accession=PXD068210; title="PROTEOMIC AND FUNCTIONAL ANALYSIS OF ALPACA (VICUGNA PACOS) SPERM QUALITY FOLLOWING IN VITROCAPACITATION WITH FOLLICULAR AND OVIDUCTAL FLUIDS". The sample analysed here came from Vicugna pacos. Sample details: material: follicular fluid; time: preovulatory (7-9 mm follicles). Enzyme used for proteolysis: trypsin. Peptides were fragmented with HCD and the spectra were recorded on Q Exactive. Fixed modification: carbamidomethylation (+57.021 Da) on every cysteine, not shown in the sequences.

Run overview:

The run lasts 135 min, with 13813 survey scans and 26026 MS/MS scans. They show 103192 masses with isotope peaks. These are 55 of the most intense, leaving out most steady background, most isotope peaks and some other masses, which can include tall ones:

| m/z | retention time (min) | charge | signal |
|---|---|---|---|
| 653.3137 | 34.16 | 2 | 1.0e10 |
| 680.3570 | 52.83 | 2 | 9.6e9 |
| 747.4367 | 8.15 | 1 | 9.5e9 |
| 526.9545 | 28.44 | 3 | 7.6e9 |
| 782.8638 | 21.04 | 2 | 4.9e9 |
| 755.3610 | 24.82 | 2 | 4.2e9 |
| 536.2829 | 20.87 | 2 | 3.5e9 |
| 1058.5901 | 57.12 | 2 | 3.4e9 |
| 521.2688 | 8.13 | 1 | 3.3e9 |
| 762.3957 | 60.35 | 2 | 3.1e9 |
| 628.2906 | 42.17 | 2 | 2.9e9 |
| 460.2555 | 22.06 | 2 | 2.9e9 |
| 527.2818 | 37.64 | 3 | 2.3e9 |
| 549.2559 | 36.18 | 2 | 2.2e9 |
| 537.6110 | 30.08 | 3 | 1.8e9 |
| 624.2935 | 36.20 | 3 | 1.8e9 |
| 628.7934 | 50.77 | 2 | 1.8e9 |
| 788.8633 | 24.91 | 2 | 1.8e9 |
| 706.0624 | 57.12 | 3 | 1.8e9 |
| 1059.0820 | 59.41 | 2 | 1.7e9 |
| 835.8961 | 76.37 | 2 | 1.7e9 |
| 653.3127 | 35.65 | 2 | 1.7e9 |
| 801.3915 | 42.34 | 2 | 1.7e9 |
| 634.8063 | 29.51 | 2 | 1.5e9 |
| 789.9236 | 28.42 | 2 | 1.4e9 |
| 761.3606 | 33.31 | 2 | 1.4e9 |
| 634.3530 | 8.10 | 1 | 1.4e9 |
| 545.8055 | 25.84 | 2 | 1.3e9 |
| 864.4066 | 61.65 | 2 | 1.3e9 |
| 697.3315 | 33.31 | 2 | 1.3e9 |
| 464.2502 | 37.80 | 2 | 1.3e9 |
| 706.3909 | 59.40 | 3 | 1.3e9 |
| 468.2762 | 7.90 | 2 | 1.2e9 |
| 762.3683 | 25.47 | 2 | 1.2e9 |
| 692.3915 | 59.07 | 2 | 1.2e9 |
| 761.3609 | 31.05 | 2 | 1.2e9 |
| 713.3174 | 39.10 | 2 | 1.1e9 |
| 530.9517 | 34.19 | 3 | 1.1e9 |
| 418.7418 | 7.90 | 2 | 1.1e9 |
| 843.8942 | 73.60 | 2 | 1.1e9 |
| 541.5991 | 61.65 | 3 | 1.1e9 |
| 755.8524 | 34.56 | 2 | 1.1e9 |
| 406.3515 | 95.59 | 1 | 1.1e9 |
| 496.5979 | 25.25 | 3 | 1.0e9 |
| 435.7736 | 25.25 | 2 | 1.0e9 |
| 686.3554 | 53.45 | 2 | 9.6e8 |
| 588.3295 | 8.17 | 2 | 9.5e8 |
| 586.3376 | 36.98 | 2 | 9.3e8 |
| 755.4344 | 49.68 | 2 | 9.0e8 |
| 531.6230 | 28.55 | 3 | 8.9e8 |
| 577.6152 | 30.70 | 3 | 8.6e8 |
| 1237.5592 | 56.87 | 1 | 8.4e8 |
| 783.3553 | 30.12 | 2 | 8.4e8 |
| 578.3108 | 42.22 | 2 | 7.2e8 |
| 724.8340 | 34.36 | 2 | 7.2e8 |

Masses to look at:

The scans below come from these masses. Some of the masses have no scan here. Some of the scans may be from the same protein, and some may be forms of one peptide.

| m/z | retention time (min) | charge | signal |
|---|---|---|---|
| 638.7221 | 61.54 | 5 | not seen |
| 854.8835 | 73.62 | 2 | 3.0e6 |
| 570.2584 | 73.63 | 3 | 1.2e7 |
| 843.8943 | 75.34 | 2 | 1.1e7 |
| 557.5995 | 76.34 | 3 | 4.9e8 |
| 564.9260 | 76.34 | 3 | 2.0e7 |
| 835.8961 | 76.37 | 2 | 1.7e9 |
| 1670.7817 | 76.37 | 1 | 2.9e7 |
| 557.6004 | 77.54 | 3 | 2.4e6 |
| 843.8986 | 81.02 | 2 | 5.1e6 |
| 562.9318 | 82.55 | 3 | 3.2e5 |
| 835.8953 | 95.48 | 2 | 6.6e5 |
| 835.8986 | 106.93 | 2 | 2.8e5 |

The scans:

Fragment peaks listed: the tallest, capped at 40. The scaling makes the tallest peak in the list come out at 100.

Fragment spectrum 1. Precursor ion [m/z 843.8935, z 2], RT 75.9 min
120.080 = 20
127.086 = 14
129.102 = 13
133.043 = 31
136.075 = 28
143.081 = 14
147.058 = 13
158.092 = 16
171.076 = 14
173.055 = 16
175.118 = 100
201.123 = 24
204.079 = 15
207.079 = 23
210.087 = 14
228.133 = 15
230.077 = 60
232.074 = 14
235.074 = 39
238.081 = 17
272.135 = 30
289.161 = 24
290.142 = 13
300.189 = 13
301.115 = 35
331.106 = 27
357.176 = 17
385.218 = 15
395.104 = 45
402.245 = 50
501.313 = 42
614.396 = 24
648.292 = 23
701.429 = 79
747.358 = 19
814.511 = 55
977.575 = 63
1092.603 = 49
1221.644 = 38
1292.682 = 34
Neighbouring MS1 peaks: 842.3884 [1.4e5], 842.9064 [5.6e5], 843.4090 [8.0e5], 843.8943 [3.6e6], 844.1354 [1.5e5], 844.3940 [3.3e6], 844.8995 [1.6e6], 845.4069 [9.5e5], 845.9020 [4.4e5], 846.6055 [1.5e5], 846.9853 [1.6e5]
Rank 1: M[Oxidation]SCAEDYLSLVLNR - almost certain, 99%
Source protein: Albumin (ALB, A0A6I9IHM8)
Marked peaks:
120.080 = 20 none
127.086 = 14 none
129.102 = 13 none
133.043 = 31 C(cam) immonium
136.075 = 28 Y immonium
143.081 = 14 none
147.058 = 13 none
158.092 = 16 y1-NH3
171.076 = 14 b2-CH4SO
173.055 = 16 none
175.118 = 100 y1
201.123 = 24 int LS
204.079 = 15 int CA-CO
207.079 = 23 a2
210.087 = 14 none
228.133 = 15 int LN
230.077 = 60 none
232.074 = 14 int CA
235.074 = 39 b2
238.081 = 17 none
272.135 = 30 y2-NH3
289.161 = 24 y2
290.142 = 13 none
300.189 = 13 int SLV
301.115 = 35 none
331.106 = 27 b3-CH4SO
357.176 = 17 none
385.218 = 15 y3-NH3
395.104 = 45 b3
402.245 = 50 y3
501.313 = 42 y4
614.396 = 24 y5
648.292 = 23 none
701.429 = 79 y6
747.358 = 19 none
814.511 = 55 y7
977.575 = 63 y8
1092.603 = 49 y9
1221.644 = 38 y10
1292.682 = 34 y11

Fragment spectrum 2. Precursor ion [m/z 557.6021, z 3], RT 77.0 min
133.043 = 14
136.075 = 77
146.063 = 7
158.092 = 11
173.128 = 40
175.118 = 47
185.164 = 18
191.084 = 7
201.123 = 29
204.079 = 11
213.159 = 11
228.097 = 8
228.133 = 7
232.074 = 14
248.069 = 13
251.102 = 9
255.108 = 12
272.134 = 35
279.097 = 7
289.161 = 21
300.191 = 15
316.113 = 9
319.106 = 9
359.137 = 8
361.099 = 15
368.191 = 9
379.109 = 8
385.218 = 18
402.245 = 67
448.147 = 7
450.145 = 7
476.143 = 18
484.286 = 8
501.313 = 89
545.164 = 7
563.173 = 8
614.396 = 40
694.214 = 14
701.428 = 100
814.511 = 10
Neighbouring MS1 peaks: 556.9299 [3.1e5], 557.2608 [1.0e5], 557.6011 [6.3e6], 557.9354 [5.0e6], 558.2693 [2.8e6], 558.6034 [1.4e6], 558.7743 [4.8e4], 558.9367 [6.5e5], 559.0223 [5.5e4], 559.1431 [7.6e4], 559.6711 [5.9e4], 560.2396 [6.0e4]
Compared with scan 1, the neutral mass is about 15.99 Da lighter. Recurring here: scan 1's y1, y2, y3, y4, y5, y6 and y7. Shifted by that mass: that scan's b3 to 379.11.
Rank 1: MSCAEDYLSLVLNR - almost certain, 99%
Source protein: Albumin (ALB, A0A6I9IHM8)
Marked peaks:
133.043 = 14 C(cam) immonium
136.075 = 77 Y immonium
146.063 = 7 none
158.092 = 11 y1-NH3
173.128 = 40 int LS-CO
175.118 = 47 y1
185.164 = 18 int LV-CO
191.084 = 7 a2
201.123 = 29 int LS
204.079 = 11 int CA-CO
213.159 = 11 int LV
228.097 = 8 none
228.133 = 7 int LN
232.074 = 14 int CA
248.069 = 13 int SC
251.102 = 9 int DY-CO
255.108 = 12 none
272.134 = 35 y2-NH3
279.097 = 7 int DY
289.161 = 21 y2
300.191 = 15 int SLV
316.113 = 9 int AED
319.106 = 9 int SCA
359.137 = 8 none
361.099 = 15 b3-H2O
368.191 = 9 none
379.109 = 8 b3
385.218 = 18 y3-NH3
402.245 = 67 y3
448.147 = 7 int SCAE
450.145 = 7 b4
476.143 = 18 int CAED
484.286 = 8 y4-NH3
501.313 = 89 y4
545.164 = 7 none
563.173 = 8 none
614.396 = 40 y5
694.214 = 14 b6
701.428 = 100 y6
814.511 = 10 y7

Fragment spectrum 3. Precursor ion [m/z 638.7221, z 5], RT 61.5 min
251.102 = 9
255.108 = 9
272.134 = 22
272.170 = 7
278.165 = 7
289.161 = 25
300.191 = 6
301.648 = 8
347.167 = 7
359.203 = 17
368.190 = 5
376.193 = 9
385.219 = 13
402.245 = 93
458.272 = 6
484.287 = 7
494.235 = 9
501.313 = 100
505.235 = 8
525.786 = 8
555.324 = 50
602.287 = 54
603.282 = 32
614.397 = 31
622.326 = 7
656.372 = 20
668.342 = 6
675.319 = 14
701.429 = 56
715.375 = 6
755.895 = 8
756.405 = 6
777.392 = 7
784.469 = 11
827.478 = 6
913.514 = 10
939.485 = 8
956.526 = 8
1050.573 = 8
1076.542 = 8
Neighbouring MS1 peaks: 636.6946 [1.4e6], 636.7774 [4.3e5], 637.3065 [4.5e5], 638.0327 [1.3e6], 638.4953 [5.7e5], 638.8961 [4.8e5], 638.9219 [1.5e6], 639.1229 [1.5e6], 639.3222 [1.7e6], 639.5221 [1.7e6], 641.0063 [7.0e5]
Rank 1: MSCAEDYLSLVLN[Deamidated]RLCVLHEKTPVSPR with an M+1 precursor - more likely than not, 80% or MSCAEDYLSLVLNRLCVLHEKTPVSPR with an M+2 precursor - less likely, 10%
Either deamidation, or the instrument picked a heavier isotope.
Source protein: Albumin (ALB, A0A6I9IHM8)
Marked peaks under the best match:
251.102 = 9 none
255.108 = 9 none
272.134 = 22 none
272.170 = 7 y2
278.165 = 7 y5^2+
289.161 = 25 none
300.191 = 6 none
301.648 = 8 none
347.167 = 7 none
359.203 = 17 y3
368.190 = 5 none
376.193 = 9 none
385.219 = 13 none
402.245 = 93 none
458.272 = 6 y4
484.287 = 7 none
494.235 = 9 none
501.313 = 100 none
505.235 = 8 none
525.786 = 8 y9^2+
555.324 = 50 y5
602.287 = 54 none
603.282 = 32 none
614.397 = 31 none
622.326 = 7 none
656.372 = 20 y6
668.342 = 6 none
675.319 = 14 none
701.429 = 56 none
715.375 = 6 none
755.895 = 8 none
756.405 = 6 none
777.392 = 7 none
784.469 = 11 y7
827.478 = 6 none
913.514 = 10 y8
939.485 = 8 none
956.526 = 8 none
1050.573 = 8 y9
1076.542 = 8 none

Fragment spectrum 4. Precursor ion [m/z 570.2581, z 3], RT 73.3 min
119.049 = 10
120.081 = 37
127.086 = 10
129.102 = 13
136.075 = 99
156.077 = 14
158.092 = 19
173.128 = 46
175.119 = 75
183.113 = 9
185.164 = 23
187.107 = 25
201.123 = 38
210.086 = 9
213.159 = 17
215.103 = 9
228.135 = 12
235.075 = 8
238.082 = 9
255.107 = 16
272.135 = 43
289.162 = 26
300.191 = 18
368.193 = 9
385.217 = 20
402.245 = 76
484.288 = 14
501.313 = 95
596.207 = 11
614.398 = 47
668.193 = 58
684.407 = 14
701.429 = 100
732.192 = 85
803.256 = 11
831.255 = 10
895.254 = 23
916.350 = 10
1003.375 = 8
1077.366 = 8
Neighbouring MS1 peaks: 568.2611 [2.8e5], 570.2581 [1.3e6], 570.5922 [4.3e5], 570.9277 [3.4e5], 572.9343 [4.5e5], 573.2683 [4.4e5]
Against scan 1, the neutral mass is about 21.98 Da heavier. Shared peaks include that scan's b2, y1, y2, y3, y4, y5 and y6.
Rank 1: M[Oxidation]SCAEDYLSLVLNR with a sodium ion in place of a proton (+21.982 Da) (unlocalised) - highly likely, 90%
Source protein: Albumin (ALB, A0A6I9IHM8)
Marked peaks:
119.049 = 10 none
120.081 = 37 none
127.086 = 10 none
129.102 = 13 none
136.075 = 99 Y immonium
156.077 = 14 none
158.092 = 19 y1-NH3
173.128 = 46 int LS-CO
175.119 = 75 y1
183.113 = 9 int LS-H2O
185.164 = 23 int LV-CO
187.107 = 25 none
201.123 = 38 int LS
210.086 = 9 none
213.159 = 17 int LV
215.103 = 9 none
228.135 = 12 int LN
235.075 = 8 b2
238.082 = 9 none
255.107 = 16 none
272.135 = 43 y2-NH3
289.162 = 26 y2
300.191 = 18 int SLV
368.193 = 9 none
385.217 = 20 y3-NH3
402.245 = 76 y3
484.288 = 14 y4-NH3
501.313 = 95 y4
596.207 = 11 none
614.398 = 47 y5
668.193 = 58 b6-CH4SO
684.407 = 14 y6-NH3
701.429 = 100 y6
732.192 = 85 b6
803.256 = 11 none
831.255 = 10 b7-CH4SO
895.254 = 23 b7
916.350 = 10 none
1003.375 = 8 none
1077.366 = 8 b9-H2O

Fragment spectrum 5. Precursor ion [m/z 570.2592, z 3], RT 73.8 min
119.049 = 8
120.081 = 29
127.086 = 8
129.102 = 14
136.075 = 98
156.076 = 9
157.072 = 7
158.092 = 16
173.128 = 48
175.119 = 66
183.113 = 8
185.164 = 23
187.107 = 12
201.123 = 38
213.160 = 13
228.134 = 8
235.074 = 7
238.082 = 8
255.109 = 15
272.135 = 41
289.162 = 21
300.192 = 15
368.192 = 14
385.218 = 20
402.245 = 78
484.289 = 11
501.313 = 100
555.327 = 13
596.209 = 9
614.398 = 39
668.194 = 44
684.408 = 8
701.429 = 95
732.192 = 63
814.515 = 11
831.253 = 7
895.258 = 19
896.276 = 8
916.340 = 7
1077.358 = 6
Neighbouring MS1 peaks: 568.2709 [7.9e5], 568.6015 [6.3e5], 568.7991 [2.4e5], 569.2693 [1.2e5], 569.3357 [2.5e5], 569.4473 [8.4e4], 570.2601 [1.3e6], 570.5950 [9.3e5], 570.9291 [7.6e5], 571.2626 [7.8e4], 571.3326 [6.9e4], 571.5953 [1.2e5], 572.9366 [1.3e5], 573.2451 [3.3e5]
Same precursor as scan 4. A modification may sit on another residue here, which would move the fragments between the two sites. The peaks in common include scan 4's b6, b7, y1, y2, y3, y4, y5 and y6.
Rank 1: M[Oxidation]SCAEDYLSLVLNR with a sodium ion in place of a proton (+21.982 Da) (unlocalised) - highly likely, 90%
Source protein: Albumin (ALB, A0A6I9IHM8)
Marked peaks:
119.049 = 8 none
120.081 = 29 none
127.086 = 8 none
129.102 = 14 none
136.075 = 98 Y immonium
156.076 = 9 none
157.072 = 7 none
158.092 = 16 y1-NH3
173.128 = 48 int LS-CO
175.119 = 66 y1
183.113 = 8 int LS-H2O
185.164 = 23 int LV-CO
187.107 = 12 none
201.123 = 38 int LS
213.160 = 13 int LV
228.134 = 8 int LN
235.074 = 7 b2
238.082 = 8 none
255.109 = 15 none
272.135 = 41 y2-NH3
289.162 = 21 y2
300.192 = 15 int SLV
368.192 = 14 none
385.218 = 20 y3-NH3
402.245 = 78 y3
484.289 = 11 y4-NH3
501.313 = 100 y4
555.327 = 13 none
596.209 = 9 none
614.398 = 39 y5
668.194 = 44 b6-CH4SO
684.408 = 8 y6-NH3
701.429 = 95 y6
732.192 = 63 b6
814.515 = 11 y7
831.253 = 7 b7-CH4SO
895.258 = 19 b7
896.276 = 8 none
916.340 = 7 none
1077.358 = 6 b9-H2O

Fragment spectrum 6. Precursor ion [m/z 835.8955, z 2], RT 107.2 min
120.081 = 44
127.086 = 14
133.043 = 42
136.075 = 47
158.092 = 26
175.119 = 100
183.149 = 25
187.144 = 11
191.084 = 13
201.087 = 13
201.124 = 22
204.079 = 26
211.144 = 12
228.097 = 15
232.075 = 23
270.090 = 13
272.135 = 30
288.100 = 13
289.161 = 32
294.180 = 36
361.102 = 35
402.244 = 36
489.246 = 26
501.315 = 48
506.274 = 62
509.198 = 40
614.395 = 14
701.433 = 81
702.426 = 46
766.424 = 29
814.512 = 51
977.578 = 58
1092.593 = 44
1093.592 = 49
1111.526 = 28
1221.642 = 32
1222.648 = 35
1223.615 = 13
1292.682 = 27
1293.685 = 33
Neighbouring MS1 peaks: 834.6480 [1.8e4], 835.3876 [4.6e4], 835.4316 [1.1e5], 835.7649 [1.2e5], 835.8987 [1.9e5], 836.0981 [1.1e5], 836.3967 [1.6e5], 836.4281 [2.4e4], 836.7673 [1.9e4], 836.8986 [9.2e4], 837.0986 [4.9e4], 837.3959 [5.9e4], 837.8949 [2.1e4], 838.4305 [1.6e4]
Same neutral mass as scan 2, at another charge, but 30 min later. Recurring here: scan 2's y1, y2, y3, y4, y5, y6 and y7.
Rank 1: MSCAEDYLSLVLNR - almost certain, 99%
Source protein: Albumin (ALB, A0A6I9IHM8)
Marked peaks:
120.081 = 44 none
127.086 = 14 none
133.043 = 42 C(cam) immonium
136.075 = 47 Y immonium
158.092 = 26 y1-NH3
175.119 = 100 y1
183.149 = 25 none
187.144 = 11 none
191.084 = 13 a2
201.087 = 13 int AE
201.124 = 22 int LS
204.079 = 26 int CA-CO
211.144 = 12 none
228.097 = 15 none
232.075 = 23 int CA
270.090 = 13 none
272.135 = 30 y2-NH3
288.100 = 13 none
289.161 = 32 y2
294.180 = 36 none
361.102 = 35 b3-H2O
402.244 = 36 y3
489.246 = 26 none
501.315 = 48 y4
506.274 = 62 none
509.198 = 40 none
614.395 = 14 y5
701.433 = 81 y6
702.426 = 46 none
766.424 = 29 none
814.512 = 51 y7
977.578 = 58 y8
1092.593 = 44 y9
1093.592 = 49 y9 isotope
1111.526 = 28 none
1221.642 = 32 y10
1222.648 = 35 y10 isotope
1223.615 = 13 none
1292.682 = 27 y11
1293.685 = 33 y11 isotope

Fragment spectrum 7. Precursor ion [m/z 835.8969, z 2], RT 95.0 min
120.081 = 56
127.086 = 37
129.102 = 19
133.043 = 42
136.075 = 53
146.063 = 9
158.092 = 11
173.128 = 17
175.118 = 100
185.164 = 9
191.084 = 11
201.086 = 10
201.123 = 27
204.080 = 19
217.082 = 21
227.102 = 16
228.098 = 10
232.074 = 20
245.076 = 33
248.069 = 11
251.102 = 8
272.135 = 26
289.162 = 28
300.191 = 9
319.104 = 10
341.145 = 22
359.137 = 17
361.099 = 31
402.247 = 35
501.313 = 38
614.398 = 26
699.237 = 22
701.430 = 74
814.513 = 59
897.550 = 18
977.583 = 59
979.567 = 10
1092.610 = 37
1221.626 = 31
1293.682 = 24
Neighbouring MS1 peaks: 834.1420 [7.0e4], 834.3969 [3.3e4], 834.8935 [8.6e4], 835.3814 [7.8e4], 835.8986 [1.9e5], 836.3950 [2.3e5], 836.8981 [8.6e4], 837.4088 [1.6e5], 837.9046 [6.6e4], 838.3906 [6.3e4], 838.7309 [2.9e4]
The same precursor as scan 6, but 12 min earlier. Shared peaks include scan 6's y2, y3, y4, y5, y6, y7, y8 and y9.
Rank 1: MSCAEDYLSLVLNR - almost certain, 99%
Source protein: Albumin (ALB, A0A6I9IHM8)
Marked peaks:
120.081 = 56 none
127.086 = 37 none
129.102 = 19 none
133.043 = 42 C(cam) immonium
136.075 = 53 Y immonium
146.063 = 9 none
158.092 = 11 y1-NH3
173.128 = 17 int LS-CO
175.118 = 100 y1
185.164 = 9 none
191.084 = 11 a2
201.086 = 10 int AE
201.123 = 27 int LS
204.080 = 19 int CA-CO
217.082 = 21 int ED-CO
227.102 = 16 none
228.098 = 10 none
232.074 = 20 int CA
245.076 = 33 int ED
248.069 = 11 int SC
251.102 = 8 none
272.135 = 26 y2-NH3
289.162 = 28 y2
300.191 = 9 int SLV
319.104 = 10 int SCA
341.145 = 22 none
359.137 = 17 none
361.099 = 31 b3-H2O
402.247 = 35 y3
501.313 = 38 y4
614.398 = 26 y5
699.237 = 22 none
701.430 = 74 y6
814.513 = 59 y7
897.550 = 18 none
977.583 = 59 y8
979.567 = 10 none
1092.610 = 37 y9
1221.626 = 31 none
1293.682 = 24 none

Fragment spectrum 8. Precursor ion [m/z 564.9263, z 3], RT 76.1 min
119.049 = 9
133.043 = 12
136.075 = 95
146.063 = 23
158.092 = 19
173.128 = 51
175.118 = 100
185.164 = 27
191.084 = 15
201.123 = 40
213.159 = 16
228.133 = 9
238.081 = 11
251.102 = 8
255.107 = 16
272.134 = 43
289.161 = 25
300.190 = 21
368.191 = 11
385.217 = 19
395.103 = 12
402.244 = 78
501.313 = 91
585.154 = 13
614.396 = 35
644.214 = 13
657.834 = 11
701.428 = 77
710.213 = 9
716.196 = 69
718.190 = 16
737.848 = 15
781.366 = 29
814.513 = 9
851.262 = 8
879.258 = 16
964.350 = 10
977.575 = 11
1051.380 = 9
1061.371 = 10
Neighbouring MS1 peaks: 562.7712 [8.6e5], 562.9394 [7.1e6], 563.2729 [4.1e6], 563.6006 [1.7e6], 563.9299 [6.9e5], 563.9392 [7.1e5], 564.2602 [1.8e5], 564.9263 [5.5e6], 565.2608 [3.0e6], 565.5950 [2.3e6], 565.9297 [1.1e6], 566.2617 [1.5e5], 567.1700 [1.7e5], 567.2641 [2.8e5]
Compared with scan 4, the neutral mass is about 16.00 Da lighter. Shared peaks include scan 4's y1, y2, y3, y4, y5 and y6. Moved by the same mass: that scan's b6 to 716.20, b7 to 879.26.
Rank 1: MSCAEDYLSLVLNR + a sodium ion in place of a proton (+21.982 Da) (site open) - highly likely, 90%
Source protein: Albumin (ALB, A0A6I9IHM8)
Marked peaks:
119.049 = 9 none
133.043 = 12 C(cam) immonium
136.075 = 95 Y immonium
146.063 = 23 none
158.092 = 19 y1-NH3
173.128 = 51 int LS-CO
175.118 = 100 y1
185.164 = 27 int LV-CO
191.084 = 15 a2
201.123 = 40 int LS
213.159 = 16 int LV
228.133 = 9 int LN
238.081 = 11 none
251.102 = 8 none
255.107 = 16 none
272.134 = 43 y2-NH3
289.161 = 25 y2
300.190 = 21 int SLV
368.191 = 11 none
385.217 = 19 y3-NH3
395.103 = 12 none
402.244 = 78 y3
501.313 = 91 y4
585.154 = 13 none
614.396 = 35 y5
644.214 = 13 none
657.834 = 11 y11^2+
701.428 = 77 y6
710.213 = 9 none
716.196 = 69 b6
718.190 = 16 none
737.848 = 15 y12^2+
781.366 = 29 y13^2+
814.513 = 9 y7
851.262 = 8 a7
879.258 = 16 b7
964.350 = 10 none
977.575 = 11 y8
1051.380 = 9 none
1061.371 = 10 b9-H2O

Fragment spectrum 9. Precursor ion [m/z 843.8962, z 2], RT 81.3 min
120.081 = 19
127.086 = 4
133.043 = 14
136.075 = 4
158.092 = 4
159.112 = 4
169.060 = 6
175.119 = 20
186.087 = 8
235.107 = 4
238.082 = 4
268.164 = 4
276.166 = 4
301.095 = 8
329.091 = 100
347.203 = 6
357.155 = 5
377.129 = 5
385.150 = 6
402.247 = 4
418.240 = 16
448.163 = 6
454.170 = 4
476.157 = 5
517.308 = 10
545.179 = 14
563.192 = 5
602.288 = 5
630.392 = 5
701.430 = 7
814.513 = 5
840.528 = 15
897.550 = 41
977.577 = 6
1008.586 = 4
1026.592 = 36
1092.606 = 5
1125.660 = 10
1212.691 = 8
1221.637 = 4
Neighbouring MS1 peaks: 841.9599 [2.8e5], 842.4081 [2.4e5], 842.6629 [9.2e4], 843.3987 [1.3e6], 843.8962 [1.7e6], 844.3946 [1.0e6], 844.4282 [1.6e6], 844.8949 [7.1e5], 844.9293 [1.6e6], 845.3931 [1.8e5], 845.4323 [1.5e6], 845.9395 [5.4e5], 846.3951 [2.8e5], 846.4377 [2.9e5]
Same precursor as scan 1, but 5 min later. Recurring here: that scan's y1, y3, y6, y7, y8, y9 and y10.
Rank 1: M[Oxidation]SCAEDYLSLVLNR - highly likely, 90%
Source protein: Albumin (ALB, A0A6I9IHM8)
Marked peaks:
120.081 = 19 none
127.086 = 4 none
133.043 = 14 C(cam) immonium
136.075 = 4 Y immonium
158.092 = 4 y1-NH3
159.112 = 4 none
169.060 = 6 none
175.119 = 20 y1
186.087 = 8 none
235.107 = 4 none
238.082 = 4 none
268.164 = 4 none
276.166 = 4 none
301.095 = 8 none
329.091 = 100 none
347.203 = 6 none
357.155 = 5 none
377.129 = 5 none
385.150 = 6 none
402.247 = 4 y3
418.240 = 16 none
448.163 = 6 none
454.170 = 4 none
476.157 = 5 none
517.308 = 10 none
545.179 = 14 none
563.192 = 5 none
602.288 = 5 none
630.392 = 5 none
701.430 = 7 y6
814.513 = 5 y7
840.528 = 15 none
897.550 = 41 none
977.577 = 6 y8
1008.586 = 4 none
1026.592 = 36 none
1092.606 = 5 y9
1125.660 = 10 none
1212.691 = 8 none
1221.637 = 4 y10

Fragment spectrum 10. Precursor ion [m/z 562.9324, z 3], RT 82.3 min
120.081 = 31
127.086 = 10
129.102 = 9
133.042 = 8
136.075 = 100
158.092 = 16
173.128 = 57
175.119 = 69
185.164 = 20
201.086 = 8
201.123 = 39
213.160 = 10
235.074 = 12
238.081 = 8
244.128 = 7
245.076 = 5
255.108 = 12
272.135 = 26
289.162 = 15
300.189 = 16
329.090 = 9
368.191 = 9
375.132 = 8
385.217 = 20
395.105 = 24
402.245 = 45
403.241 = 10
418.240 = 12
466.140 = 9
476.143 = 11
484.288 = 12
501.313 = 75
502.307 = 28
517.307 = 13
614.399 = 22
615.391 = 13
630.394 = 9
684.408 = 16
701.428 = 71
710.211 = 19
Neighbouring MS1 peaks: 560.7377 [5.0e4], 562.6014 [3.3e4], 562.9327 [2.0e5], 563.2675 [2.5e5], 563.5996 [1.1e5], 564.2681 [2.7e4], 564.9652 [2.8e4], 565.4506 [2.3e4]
The same neutral mass as scan 9, at another charge. Recurring here: scan 9's y1, y3 and y6.
Rank 1: M[Oxidation]SCAEDYLSLVLNR - almost certain, 99%
Source protein: Albumin (ALB, A0A6I9IHM8)
Marked peaks:
120.081 = 31 none
127.086 = 10 none
129.102 = 9 none
133.042 = 8 C(cam) immonium
136.075 = 100 Y immonium
158.092 = 16 y1-NH3
173.128 = 57 int LS-CO
175.119 = 69 y1
185.164 = 20 int LV-CO
201.086 = 8 int AE
201.123 = 39 int LS
213.160 = 10 int LV
235.074 = 12 b2
238.081 = 8 none
244.128 = 7 none
245.076 = 5 int ED
255.108 = 12 none
272.135 = 26 y2-NH3
289.162 = 15 y2
300.189 = 16 int SLV
329.090 = 9 none
368.191 = 9 none
375.132 = 8 none
385.217 = 20 y3-NH3
395.105 = 24 b3
402.245 = 45 y3
403.241 = 10 none
418.240 = 12 none
466.140 = 9 b4
476.143 = 11 int CAED
484.288 = 12 y4-NH3
501.313 = 75 y4
502.307 = 28 none
517.307 = 13 none
614.399 = 22 y5
615.391 = 13 none
630.394 = 9 none
684.408 = 16 y6-NH3
701.428 = 71 y6
710.211 = 19 b6

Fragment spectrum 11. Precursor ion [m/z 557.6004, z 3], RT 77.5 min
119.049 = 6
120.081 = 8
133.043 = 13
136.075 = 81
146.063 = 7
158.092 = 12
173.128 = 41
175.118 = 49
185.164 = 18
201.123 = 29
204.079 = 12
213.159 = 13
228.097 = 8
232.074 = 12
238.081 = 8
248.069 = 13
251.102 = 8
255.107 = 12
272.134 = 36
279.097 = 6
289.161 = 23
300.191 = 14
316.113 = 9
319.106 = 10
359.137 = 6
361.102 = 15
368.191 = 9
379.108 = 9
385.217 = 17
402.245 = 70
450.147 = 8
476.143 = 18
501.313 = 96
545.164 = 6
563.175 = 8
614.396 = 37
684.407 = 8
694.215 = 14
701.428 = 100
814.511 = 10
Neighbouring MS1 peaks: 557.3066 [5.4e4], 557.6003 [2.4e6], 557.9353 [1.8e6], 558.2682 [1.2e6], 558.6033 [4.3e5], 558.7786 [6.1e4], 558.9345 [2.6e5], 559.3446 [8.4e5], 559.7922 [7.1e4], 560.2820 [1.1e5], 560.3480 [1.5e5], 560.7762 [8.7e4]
The same neutral mass as scan 7, in a different charge state, but 18 min earlier. Shared peaks include scan 7's y1, y2, y3, y4, y5, y6 and y7.
Rank 1: MSCAEDYLSLVLNR - almost certain, 99%
Source protein: Albumin (ALB, A0A6I9IHM8)
Marked peaks:
119.049 = 6 none
120.081 = 8 none
133.043 = 13 C(cam) immonium
136.075 = 81 Y immonium
146.063 = 7 none
158.092 = 12 y1-NH3
173.128 = 41 int LS-CO
175.118 = 49 y1
185.164 = 18 int LV-CO
201.123 = 29 int LS
204.079 = 12 int CA-CO
213.159 = 13 int LV
228.097 = 8 none
232.074 = 12 int CA
238.081 = 8 none
248.069 = 13 int SC
251.102 = 8 int DY-CO
255.107 = 12 none
272.134 = 36 y2-NH3
279.097 = 6 int DY
289.161 = 23 y2
300.191 = 14 int SLV
316.113 = 9 int AED
319.106 = 10 int SCA
359.137 = 6 none
361.102 = 15 b3-H2O
368.191 = 9 none
379.108 = 9 b3
385.217 = 17 y3-NH3
402.245 = 70 y3
450.147 = 8 b4
476.143 = 18 int CAED
501.313 = 96 y4
545.164 = 6 none
563.175 = 8 none
614.396 = 37 y5
684.407 = 8 y6-NH3
694.215 = 14 b6
701.428 = 100 y6
814.511 = 10 y7

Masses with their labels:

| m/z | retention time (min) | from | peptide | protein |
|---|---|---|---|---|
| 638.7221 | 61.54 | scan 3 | MSCAEDYLSLVLN[Deamidated]RLCVLHEKTPVSPR with an M+1 precursor (uncertain) | ALB |
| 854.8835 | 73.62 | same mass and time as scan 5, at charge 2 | M[Oxidation]SCAEDYLSLVLNR with a sodium ion in place of a proton (+21.982 Da); the site is not settled | ALB |
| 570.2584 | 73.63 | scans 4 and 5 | M[Oxidation]SCAEDYLSLVLNR plus a sodium ion in place of a proton (+21.982 Da), site not determined | ALB |
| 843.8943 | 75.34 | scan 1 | M[Oxidation]SCAEDYLSLVLNR | ALB |
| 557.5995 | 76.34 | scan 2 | MSCAEDYLSLVLNR | ALB |
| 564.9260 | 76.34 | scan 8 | MSCAEDYLSLVLNR plus a sodium ion in place of a proton (+21.982 Da), site not determined | ALB |
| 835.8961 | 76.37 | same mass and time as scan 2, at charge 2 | MSCAEDYLSLVLNR | ALB |
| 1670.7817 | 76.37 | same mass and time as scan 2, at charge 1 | MSCAEDYLSLVLNR | ALB |
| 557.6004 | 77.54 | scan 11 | MSCAEDYLSLVLNR | ALB |
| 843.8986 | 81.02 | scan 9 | M[Oxidation]SCAEDYLSLVLNR | ALB |
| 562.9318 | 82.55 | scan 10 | M[Oxidation]SCAEDYLSLVLNR | ALB |
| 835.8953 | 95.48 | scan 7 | MSCAEDYLSLVLNR | ALB |
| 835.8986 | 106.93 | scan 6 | MSCAEDYLSLVLNR | ALB |

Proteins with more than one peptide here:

- Scans 1, 2, 3, 4, 5, 6, 7, 8, 9, 10 and 11: 2 peptides of Albumin (ALB, A0A6I9IHM8). These scans cover residues 469-495 of its 607 residues.